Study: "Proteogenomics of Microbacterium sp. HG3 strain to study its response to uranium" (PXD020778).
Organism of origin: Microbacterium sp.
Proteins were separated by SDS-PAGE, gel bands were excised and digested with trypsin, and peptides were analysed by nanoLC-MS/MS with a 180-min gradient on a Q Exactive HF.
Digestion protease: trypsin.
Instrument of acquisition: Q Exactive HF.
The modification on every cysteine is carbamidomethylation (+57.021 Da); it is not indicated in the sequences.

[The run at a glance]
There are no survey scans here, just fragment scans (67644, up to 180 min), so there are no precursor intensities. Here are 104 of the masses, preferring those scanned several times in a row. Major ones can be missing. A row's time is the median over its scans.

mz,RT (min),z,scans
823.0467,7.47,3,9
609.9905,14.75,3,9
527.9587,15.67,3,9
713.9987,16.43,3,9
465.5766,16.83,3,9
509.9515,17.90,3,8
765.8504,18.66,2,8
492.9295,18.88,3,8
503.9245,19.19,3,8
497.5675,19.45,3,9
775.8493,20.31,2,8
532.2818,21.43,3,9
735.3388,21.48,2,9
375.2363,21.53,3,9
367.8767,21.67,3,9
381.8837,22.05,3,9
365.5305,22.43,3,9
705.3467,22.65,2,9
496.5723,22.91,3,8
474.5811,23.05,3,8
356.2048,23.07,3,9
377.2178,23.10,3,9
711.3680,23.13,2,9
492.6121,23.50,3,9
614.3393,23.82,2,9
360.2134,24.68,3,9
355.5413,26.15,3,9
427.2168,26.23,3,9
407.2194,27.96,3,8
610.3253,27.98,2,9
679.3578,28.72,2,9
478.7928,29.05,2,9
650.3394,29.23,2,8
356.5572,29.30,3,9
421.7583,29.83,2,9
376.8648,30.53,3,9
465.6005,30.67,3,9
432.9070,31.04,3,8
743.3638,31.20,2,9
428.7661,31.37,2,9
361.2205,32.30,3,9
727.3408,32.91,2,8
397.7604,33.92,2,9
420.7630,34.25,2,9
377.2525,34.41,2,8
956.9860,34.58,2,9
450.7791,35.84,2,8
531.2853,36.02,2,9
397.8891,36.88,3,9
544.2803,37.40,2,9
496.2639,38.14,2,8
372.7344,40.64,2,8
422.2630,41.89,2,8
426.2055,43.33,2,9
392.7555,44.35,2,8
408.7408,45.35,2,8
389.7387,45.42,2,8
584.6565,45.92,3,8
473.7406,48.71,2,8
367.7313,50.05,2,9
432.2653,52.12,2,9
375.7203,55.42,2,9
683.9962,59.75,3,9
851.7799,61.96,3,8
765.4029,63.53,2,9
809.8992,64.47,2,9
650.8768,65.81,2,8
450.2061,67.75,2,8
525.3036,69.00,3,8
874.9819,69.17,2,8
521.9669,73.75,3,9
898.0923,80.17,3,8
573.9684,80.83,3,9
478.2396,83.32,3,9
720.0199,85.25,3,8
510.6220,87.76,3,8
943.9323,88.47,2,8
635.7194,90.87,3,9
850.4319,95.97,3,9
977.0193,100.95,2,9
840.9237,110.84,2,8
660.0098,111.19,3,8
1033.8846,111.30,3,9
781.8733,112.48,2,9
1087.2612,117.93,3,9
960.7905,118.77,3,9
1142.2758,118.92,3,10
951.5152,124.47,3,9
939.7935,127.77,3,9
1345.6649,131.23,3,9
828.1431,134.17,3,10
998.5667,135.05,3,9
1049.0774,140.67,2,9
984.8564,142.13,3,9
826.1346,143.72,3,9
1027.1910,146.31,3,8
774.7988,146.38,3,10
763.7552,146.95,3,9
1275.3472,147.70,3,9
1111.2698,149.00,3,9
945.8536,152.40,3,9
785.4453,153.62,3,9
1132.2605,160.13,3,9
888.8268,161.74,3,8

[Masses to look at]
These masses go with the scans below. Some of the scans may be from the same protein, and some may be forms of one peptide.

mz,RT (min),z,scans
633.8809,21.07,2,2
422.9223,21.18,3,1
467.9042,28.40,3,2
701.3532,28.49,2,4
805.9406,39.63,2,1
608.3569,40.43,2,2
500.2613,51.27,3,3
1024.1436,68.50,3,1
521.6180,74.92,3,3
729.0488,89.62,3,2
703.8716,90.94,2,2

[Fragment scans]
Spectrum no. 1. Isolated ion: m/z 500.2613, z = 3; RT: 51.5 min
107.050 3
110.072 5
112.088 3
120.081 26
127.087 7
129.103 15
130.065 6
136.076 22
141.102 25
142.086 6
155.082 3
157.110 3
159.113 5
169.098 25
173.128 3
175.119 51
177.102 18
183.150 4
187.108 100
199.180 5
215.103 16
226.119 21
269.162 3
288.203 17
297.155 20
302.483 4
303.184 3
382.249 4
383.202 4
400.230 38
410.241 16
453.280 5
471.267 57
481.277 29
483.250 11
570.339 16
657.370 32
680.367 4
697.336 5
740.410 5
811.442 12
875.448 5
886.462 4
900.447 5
Identified fragments:
  175.119 y1+ +R
  400.230 y3+ +PQ
  471.267 y4+ +A
  570.339 y5+ +V
  657.370 y6+ +S
  875.448 y8+ +AM[+15.9949]
  215.103 b2+ +DV
  157.110 y1-H2O+
  383.202 y3-NH3+
  740.410 y7-CH4SO+
  811.442 y8-CH4SO+
  187.108 a2+
  141.102 int PA-CO
  169.098 int PA
  226.119 int PQ
  297.155 int APQ
  410.241 int PAGAL
  481.277 int PAGALA
  112.088 immonium R-NH3
Potential peptides:
#1 DVPAGALAM[+15.9949]SVAPQR (confidence 0.99)
Protein: Bifunctional protein GlmU (glmU, A0AAD3ZY69, Microbacterium maritypicum)

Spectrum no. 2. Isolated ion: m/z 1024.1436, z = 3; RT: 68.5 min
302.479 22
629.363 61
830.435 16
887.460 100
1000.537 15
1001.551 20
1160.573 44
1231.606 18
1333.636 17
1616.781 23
Identified fragments:
  629.363 y6+
  830.435 y8+ +NS
  887.460 y9+ +G
  1000.537 y10+ +I
  1160.573 y11+ +C
  1231.606 y12+ +A
Potential peptides:
#1 DAWGGTIRDGFGQTEM[+15.9949]TACIGNSPGQTVK (confidence 0.60)

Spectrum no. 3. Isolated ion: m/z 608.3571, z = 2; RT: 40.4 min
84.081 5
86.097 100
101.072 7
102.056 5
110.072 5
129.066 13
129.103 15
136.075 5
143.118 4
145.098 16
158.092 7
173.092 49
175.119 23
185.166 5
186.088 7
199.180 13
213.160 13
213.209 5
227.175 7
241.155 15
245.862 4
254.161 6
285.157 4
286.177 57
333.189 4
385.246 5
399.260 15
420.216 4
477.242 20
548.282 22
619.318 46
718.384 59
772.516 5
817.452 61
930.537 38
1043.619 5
Identified fragments:
  175.119 y1+ +R
  333.189 y3+ +GT
  420.216 y4+ +S
  477.242 y5+ +G
  548.282 y6+ +A
  619.318 y7+ +A
  718.384 y8+ +V
  817.452 y9+ +V
  930.537 y10+ +I
  1043.619 y11+ +I
  173.092 b2+ +TA
  286.177 b3+ +I
  399.260 b4+ +I
  158.092 y1-NH3+
  145.098 a2+
  101.072 int AG-CO
  129.066 int AG
  185.166 int IV-CO
  199.180 int II-CO
  213.160 int IV
  227.175 int II
  86.097 immonium L/I
Potential peptides:
#1 TAIIVVAAGSGTR (confidence 0.99)

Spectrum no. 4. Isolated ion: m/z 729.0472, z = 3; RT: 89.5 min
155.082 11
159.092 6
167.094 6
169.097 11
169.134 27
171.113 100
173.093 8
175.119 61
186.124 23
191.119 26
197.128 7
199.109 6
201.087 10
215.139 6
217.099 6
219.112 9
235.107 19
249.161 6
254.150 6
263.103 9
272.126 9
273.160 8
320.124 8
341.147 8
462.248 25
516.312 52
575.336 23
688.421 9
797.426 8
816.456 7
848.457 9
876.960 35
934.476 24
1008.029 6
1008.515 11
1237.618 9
Identified fragments:
  175.119 y1+ +R
  516.312 y4+ +ELV
  848.457 y15++
  876.960 y16++ +G
  934.476 y17++ +D
  1008.029 y18++ +F
  171.113 b2+ +VA
  155.082 int GP
  169.097 int PA
  173.093 int AE-CO
  191.119 int AF-CO
  201.087 int AE
  219.112 int AF
  235.107 int FD-CO
  263.103 int FD
  272.126 int AAE
  320.124 int FDG
  341.147 int DGPA
Potential peptides:
#1 VAFDGPAAEIIRENADELVR (confidence 0.90)

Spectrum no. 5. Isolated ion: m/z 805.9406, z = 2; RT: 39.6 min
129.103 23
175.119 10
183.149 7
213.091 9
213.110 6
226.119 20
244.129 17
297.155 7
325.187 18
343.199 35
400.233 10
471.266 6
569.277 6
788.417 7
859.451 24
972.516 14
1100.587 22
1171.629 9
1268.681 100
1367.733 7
Relative to scan 1, the neutral mass is about 112.10 Da heavier. The peaks in common include that scan's y1+, y3+ and y4+.
Identified fragments:
  175.119 y1+ +R
  400.233 y3+ +PQ
  471.266 y4+ +A
  788.417 y7+ +MSV
  859.451 y8+ +A
  972.516 y9+ +L
  1100.587 y11+ +GA
  1171.629 y12+ +A
  1268.681 y13+ +P
  1367.733 y14+ +V
  244.129 b2+ +KD
  343.199 b3+ +V
  226.119 b2-H2O+
  325.187 b3-H2O+
  297.155 int APQ
Potential peptides:
#1 KDVPAGALAMSVAPQR (confidence 0.99)
Protein: Bifunctional protein GlmU (glmU, A0AAD3ZY69, Microbacterium maritypicum)

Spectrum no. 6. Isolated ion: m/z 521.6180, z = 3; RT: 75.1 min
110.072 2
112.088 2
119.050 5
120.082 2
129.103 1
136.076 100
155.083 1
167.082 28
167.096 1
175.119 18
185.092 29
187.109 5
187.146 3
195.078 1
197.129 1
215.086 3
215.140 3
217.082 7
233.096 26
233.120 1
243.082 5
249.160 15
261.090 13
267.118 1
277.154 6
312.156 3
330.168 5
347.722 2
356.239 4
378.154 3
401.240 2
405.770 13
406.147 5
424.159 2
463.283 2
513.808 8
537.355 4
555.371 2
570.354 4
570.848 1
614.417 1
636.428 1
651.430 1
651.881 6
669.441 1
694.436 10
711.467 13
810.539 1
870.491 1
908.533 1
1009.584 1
Identified fragments:
  175.119 y1+ +R
  614.417 y5+
  711.467 y6+ +P
  356.239 y6++
  810.539 y7+ +V
  405.770 y7++
  463.283 y8++ +D
  513.808 y9++ +T
  570.354 y10++ +L
  651.881 y11++ +Y
  261.090 b2+ +EM
  424.159 b3+ +Y
  694.436 y6-NH3+
  347.722 y6-NH3++
  908.533 y8-NH3+
  1009.584 y9-NH3+
  243.082 b2-H2O+
  406.147 b3-H2O+
  233.096 a2+
  155.083 int PG
  187.146 int LT-CO
  197.129 int VP
  215.140 int LT
  217.082 int TD
  249.160 int YL-CO
  277.154 int YL
  312.156 int DVP
  330.168 int LTD
  537.355 int PGLLR
  112.088 immonium R-NH3
  136.076 immonium Y
Potential peptides:
#1 EMYLTDVPGLLRR (confidence 0.99)
Protein: Bifunctional protein GlmU (glmU, A0AAD3ZY69, Microbacterium maritypicum)

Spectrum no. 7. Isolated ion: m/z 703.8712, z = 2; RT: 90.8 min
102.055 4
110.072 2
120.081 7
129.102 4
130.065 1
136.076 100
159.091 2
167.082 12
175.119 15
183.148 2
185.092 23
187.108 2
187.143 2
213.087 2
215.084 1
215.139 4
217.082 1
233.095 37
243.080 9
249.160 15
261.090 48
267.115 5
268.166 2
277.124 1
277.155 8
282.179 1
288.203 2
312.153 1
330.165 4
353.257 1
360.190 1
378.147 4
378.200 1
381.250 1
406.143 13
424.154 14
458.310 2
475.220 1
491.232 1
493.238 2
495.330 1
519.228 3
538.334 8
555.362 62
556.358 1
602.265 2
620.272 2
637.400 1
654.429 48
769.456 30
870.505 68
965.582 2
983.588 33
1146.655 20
Against scan 6, the neutral mass is about 156.10 Da lighter. Shared peaks include scan 6's b2+, b3+ and y1+. Shifted by that mass: that scan's y5+ to 458.310 (y4+ here), y6+ to 555.362 (y5+ here), y7+ to 654.429 (y6+ here).
Identified fragments:
  175.119 y1+ +R
  288.203 y2+ +L
  458.310 y4+ +GL
  555.362 y5+ +P
  654.429 y6+ +V
  769.456 y7+ +D
  870.505 y8+ +T
  983.588 y9+ +L
  1146.655 y10+ +Y
  261.090 b2+ +EM
  424.154 b3+ +Y
  538.334 y5-NH3+
  637.400 y6-NH3+
  965.582 y9-H2O+
  243.080 b2-H2O+
  406.143 b3-H2O+
  519.228 b4-H2O+
  620.272 b5-H2O+
  102.055 a1+
  233.095 a2+
  187.143 int LT-CO
  215.139 int LT
  217.082 int TD
  249.160 int YL-CO
  268.166 int PGL
  277.155 int YL
  312.153 int DVP
  330.165 int LTD
  360.190 int YLT-H2O
  378.200 int YLT
  381.250 int PGLL
  136.076 immonium Y
Potential peptides:
#1 EMYLTDVPGLLR (confidence 0.99)
Protein: Bifunctional protein GlmU (glmU, A0AAD3ZY69, Microbacterium maritypicum)

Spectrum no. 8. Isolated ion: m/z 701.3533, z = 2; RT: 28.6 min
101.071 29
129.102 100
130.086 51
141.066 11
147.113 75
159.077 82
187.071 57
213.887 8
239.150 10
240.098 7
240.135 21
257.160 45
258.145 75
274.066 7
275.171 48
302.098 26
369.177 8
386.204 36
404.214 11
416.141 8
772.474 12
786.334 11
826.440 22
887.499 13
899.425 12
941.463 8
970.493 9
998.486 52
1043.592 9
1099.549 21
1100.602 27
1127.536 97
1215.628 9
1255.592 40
Identified fragments:
  147.113 y1+ +K
  275.171 y2+ +Q
  404.214 y3+ +E
  772.474 y6+ +RIV
  887.499 y7+ +D
  1043.592 y9+ +GV
  1100.602 y10+ +G
  1215.628 y11+ +D
  187.071 b2+ +DA
  302.098 b3+ +D
  416.141 b5+ +GG
  786.334 b8+ +VDR
  899.425 b9+ +I
  998.486 b10+ +V
  1127.536 b11+ +E
  1255.592 b12+ +Q
  129.102 y1-H2O+
  130.086 y1-NH3+
  257.160 y2-H2O+
  258.145 y2-NH3+
  386.204 y3-H2O+
  159.077 a2+
  970.493 a10+
  101.071 immonium Q
Potential peptides:
#1 DADGGVDRIVEQK (confidence 0.99)
Protein: Bifunctional protein GlmU (glmU, A0AAD3ZY69, Microbacterium maritypicum)

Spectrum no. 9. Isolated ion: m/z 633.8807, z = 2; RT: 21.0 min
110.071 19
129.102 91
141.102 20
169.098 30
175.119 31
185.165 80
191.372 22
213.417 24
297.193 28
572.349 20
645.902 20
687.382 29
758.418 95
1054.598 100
Identified fragments:
  175.119 y1+ +R
  572.349 y6+
  687.382 y7+ +D
  758.418 y8+ +A
  1054.598 y11+ +PAK
  185.165 a2+
  141.102 int PA-CO
  169.098 int PA
  297.193 int PAK
Potential peptides:
#1 IVPAKADAAAALR (confidence 0.90)

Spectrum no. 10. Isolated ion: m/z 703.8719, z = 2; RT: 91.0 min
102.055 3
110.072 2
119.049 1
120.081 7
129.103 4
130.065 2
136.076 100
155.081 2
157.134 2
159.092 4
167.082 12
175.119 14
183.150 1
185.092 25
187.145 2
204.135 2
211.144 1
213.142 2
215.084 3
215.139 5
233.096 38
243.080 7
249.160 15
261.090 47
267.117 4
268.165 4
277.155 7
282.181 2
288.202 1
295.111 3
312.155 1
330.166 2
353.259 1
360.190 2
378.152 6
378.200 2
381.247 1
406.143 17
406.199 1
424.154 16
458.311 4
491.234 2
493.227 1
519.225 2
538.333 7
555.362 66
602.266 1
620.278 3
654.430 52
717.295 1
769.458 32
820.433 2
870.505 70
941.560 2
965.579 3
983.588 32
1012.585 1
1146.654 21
The same precursor as scan 7 and at about the same time. The peaks in common include that scan's y2+, y4+, y5+, y6+, y7+, y8+, y9+ and y10+.
Identified fragments:
  175.119 y1+ +R
  288.202 y2+ +L
  458.311 y4+ +GL
  555.362 y5+ +P
  654.430 y6+ +V
  769.458 y7+ +D
  870.505 y8+ +T
  983.588 y9+ +L
  1146.654 y10+ +Y
  261.090 b2+ +EM
  424.154 b3+ +Y
  538.333 y5-NH3+
  965.579 y9-H2O+
  243.080 b2-H2O+
  406.143 b3-H2O+
  519.225 b4-H2O+
  620.278 b5-H2O+
  102.055 a1+
  233.096 a2+
  155.081 int PG
  187.145 int LT-CO
  215.139 int LT
  249.160 int YL-CO
  267.117 int MY-CO
  268.165 int PGL
  277.155 int YL
  295.111 int MY
  312.155 int DVP
  330.166 int LTD
  360.190 int YLT-H2O
  378.200 int YLT
  493.227 int YLTD
  136.076 immonium Y
Potential peptides:
#1 EMYLTDVPGLLR (confidence 0.99)
Protein: Bifunctional protein GlmU (glmU, A0AAD3ZY69, Microbacterium maritypicum)

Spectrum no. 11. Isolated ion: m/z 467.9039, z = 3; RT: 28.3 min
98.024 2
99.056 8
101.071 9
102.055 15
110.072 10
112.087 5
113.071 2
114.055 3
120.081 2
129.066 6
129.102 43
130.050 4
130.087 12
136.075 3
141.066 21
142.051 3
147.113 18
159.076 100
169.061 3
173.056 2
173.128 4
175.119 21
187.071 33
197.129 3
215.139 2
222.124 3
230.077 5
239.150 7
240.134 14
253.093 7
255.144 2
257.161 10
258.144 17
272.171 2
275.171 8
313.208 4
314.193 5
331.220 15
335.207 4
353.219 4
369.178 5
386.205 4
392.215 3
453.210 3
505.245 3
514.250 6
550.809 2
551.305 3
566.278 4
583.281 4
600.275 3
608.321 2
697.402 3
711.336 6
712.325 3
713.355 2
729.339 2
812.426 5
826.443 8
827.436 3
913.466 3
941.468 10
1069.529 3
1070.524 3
Same neutral mass as scan 8, at another charge and at about the same time. The peaks in common include scan 8's b2+, y1+ and y2+.
Identified fragments:
  147.113 y1+ +K
  275.171 y2+ +Q
  550.809 y10++
  608.321 y11++ +D
  187.071 b2+ +DA
  129.102 y1-H2O+
  130.087 y1-NH3+
  257.161 y2-H2O+
  258.144 y2-NH3+
  386.205 y3-H2O+
  169.061 b2-H2O+
  159.076 a2+
  230.077 int DGG
  101.071 immonium Q
  102.055 immonium E
  112.087 immonium R-NH3
Potential peptides:
#1 DADGGVDRIVEQK (confidence 0.90)
Protein: Bifunctional protein GlmU (glmU, A0AAD3ZY69, Microbacterium maritypicum)

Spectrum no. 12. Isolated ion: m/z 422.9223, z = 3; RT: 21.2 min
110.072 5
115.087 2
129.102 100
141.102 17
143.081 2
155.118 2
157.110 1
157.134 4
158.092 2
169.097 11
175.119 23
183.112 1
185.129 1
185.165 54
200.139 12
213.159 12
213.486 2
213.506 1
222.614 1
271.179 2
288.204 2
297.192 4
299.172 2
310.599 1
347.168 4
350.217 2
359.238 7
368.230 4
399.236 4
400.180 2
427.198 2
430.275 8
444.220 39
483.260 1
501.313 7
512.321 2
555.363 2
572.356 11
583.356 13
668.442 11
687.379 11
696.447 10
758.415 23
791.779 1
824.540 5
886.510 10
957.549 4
Same neutral mass as scan 9, in a different charge state and at about the same time. The peaks in common include scan 9's y1+, y6+, y7+ and y8+.
Identified fragments:
  175.119 y1+ +R
  288.204 y2+ +L
  359.238 y3+ +A
  430.275 y4+ +A
  501.313 y5+ +A
  572.356 y6+ +A
  687.379 y7+ +D
  758.415 y8+ +A
  886.510 y9+ +K
  957.549 y10+ +A
  213.159 b2+ +IV
  157.110 y1-H2O+
  158.092 y1-NH3+
  271.179 y2-NH3+
  185.165 a2+
  297.192 int PAK
  368.230 int PAKA
  483.260 int PAKAD
Potential peptides:
#1 IVPAKADAAAALR (confidence 0.99)
Probable co-eluting peptide: RIELALKPGDR (3+, m/z 423.25): y3+ 347.168, b3+ 399.236, y4+ 444.220, b4+ 512.321, b5+ 583.356, b7+ 824.540

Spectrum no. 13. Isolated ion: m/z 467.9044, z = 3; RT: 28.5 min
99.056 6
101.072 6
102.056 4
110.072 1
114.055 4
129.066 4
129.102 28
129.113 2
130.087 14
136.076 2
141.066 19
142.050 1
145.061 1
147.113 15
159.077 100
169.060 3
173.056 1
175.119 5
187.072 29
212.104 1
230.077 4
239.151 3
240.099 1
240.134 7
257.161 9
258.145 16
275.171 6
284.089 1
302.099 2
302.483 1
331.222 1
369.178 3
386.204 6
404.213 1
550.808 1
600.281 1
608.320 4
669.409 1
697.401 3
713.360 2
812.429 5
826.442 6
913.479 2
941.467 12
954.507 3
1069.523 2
Same neutral mass as scan 8, in a different charge state and at about the same time. The peaks in common include that scan's b2+, b3+, y1+, y2+ and y3+.
Identified fragments:
  147.113 y1+ +K
  275.171 y2+ +Q
  404.213 y3+ +E
  550.808 y10++
  608.320 y11++ +D
  187.072 b2+ +DA
  302.099 b3+ +D
  129.102 y1-H2O+
  130.087 y1-NH3+
  257.161 y2-H2O+
  258.145 y2-NH3+
  386.204 y3-H2O+
  169.060 b2-H2O+
  284.089 b3-H2O+
  159.077 a2+
  145.061 int DG-CO
  173.056 int DG
  230.077 int DGG
  101.072 immonium Q
  102.056 immonium E
  129.113 immonium R
Potential peptides:
#1 DADGGVDRIVEQK (confidence 0.90)
Protein: Bifunctional protein GlmU (glmU, A0AAD3ZY69, Microbacterium maritypicum)

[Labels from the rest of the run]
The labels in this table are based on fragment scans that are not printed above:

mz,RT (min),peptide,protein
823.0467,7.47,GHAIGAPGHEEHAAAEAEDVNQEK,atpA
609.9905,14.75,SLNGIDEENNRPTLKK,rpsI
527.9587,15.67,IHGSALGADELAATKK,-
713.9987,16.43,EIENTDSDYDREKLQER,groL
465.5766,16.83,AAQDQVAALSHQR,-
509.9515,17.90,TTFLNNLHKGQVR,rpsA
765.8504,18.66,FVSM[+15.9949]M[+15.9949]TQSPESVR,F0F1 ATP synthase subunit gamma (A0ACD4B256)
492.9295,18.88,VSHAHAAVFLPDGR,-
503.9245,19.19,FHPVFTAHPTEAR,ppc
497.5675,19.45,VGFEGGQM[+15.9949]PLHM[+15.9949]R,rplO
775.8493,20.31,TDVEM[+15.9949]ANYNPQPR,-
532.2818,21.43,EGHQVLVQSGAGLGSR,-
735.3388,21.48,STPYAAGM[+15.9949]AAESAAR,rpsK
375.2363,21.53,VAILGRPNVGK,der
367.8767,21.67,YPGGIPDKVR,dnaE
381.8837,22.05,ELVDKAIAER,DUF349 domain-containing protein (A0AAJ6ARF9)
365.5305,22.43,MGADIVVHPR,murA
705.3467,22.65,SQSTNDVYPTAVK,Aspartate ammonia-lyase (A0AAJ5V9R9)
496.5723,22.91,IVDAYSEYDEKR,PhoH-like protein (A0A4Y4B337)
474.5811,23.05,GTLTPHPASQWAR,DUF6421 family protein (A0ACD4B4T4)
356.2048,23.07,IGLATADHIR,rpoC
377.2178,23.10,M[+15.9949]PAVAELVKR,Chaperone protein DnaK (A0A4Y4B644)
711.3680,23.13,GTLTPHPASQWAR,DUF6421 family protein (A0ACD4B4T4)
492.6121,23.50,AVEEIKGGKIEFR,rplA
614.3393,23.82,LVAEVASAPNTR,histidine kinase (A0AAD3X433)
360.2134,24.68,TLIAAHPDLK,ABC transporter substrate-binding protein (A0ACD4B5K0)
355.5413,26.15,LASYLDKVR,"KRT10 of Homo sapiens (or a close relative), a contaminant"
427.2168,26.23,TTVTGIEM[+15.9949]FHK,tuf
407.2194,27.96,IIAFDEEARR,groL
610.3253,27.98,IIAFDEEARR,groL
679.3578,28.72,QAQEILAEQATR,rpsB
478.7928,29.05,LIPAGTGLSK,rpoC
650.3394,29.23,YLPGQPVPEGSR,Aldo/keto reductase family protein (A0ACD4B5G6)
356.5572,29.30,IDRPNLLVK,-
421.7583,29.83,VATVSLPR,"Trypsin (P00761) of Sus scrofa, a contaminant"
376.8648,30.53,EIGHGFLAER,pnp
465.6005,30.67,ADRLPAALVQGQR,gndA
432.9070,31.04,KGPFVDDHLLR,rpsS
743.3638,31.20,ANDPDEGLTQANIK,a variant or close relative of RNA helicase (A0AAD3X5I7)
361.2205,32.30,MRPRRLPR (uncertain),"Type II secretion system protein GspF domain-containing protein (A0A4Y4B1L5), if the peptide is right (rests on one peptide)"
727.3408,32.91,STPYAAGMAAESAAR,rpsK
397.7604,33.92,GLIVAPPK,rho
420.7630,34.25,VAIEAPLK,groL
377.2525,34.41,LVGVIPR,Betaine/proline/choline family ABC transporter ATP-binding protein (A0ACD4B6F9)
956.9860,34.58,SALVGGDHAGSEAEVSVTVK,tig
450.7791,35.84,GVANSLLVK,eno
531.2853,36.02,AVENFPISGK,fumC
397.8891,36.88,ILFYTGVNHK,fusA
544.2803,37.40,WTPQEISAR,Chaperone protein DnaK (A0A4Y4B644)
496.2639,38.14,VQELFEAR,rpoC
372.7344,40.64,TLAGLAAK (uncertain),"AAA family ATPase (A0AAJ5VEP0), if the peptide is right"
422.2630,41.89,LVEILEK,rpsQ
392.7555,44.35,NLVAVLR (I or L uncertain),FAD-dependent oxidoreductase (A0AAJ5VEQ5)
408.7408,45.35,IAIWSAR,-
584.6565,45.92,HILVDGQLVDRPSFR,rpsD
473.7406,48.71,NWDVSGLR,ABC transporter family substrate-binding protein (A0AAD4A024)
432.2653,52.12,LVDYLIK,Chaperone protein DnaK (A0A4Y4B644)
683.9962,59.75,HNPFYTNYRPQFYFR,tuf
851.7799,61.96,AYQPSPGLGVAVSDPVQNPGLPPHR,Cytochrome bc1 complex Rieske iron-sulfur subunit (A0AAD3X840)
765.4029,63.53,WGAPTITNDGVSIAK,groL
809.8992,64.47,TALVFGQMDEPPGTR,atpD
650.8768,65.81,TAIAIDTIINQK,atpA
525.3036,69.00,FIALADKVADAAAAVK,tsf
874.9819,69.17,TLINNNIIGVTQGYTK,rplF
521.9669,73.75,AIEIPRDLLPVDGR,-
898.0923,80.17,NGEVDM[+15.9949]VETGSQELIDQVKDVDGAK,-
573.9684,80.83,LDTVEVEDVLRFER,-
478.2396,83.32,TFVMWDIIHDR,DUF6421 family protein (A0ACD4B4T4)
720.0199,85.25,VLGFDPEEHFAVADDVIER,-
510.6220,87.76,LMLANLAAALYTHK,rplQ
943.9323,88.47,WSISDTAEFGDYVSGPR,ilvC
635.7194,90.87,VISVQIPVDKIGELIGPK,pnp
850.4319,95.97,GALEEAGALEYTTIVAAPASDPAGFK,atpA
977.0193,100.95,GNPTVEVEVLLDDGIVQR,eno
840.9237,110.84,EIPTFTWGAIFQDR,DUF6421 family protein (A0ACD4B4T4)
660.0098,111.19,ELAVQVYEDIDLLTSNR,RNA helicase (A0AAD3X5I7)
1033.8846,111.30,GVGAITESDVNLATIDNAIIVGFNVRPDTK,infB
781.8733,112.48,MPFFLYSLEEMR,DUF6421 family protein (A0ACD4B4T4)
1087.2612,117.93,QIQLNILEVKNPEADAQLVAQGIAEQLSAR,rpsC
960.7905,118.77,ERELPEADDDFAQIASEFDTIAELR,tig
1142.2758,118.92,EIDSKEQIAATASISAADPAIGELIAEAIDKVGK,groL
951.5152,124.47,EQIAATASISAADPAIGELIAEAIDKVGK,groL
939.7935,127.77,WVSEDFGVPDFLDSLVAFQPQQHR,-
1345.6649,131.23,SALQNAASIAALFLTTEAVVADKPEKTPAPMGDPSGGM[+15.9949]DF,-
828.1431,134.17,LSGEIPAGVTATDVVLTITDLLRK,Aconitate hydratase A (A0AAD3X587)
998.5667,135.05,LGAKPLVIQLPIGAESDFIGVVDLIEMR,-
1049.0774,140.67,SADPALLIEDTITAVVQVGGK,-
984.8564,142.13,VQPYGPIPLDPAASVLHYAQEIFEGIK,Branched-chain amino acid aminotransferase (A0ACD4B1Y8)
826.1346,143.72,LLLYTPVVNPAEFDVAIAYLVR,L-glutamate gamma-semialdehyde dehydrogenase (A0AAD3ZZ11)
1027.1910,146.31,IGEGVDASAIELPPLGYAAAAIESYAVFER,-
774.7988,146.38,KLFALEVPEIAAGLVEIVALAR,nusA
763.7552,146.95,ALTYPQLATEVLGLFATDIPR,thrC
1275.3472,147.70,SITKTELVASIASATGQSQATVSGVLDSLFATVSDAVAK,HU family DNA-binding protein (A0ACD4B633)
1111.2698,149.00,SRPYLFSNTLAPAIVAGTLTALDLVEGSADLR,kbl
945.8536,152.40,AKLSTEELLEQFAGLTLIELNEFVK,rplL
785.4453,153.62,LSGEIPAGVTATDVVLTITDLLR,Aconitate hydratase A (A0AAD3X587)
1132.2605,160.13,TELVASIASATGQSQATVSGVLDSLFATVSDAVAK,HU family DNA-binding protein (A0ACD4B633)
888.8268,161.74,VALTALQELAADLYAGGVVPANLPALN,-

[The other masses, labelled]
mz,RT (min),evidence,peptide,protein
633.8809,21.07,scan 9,IVPAKADAAAALR,-
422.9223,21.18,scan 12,IVPAKADAAAALR,-
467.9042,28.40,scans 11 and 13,DADGGVDRIVEQK,glmU
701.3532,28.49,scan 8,DADGGVDRIVEQK,glmU
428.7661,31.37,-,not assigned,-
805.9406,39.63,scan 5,KDVPAGALAMSVAPQR,glmU
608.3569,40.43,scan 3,TAIIVVAAGSGTR,-
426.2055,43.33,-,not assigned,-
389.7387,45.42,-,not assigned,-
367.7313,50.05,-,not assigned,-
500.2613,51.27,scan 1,DVPAGALAM[+15.9949]SVAPQR,glmU
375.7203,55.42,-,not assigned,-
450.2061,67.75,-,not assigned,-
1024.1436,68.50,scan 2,DAWGGTIRDGFGQTEM[+15.9949]TACIGNSPGQTVK (uncertain),-
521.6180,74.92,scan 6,EMYLTDVPGLLRR,glmU
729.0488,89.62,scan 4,VAFDGPAAEIIRENADELVR,-
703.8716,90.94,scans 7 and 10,EMYLTDVPGLLR,glmU

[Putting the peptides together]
- Scans 1, 5, 6, 7, 8, 10, 11 and 13: 5 peptides of Bifunctional protein GlmU (glmU, A0AAD3ZY69, Microbacterium maritypicum). These scans cover residues 151-163, 202-214 and 435-450 of its 476 residues.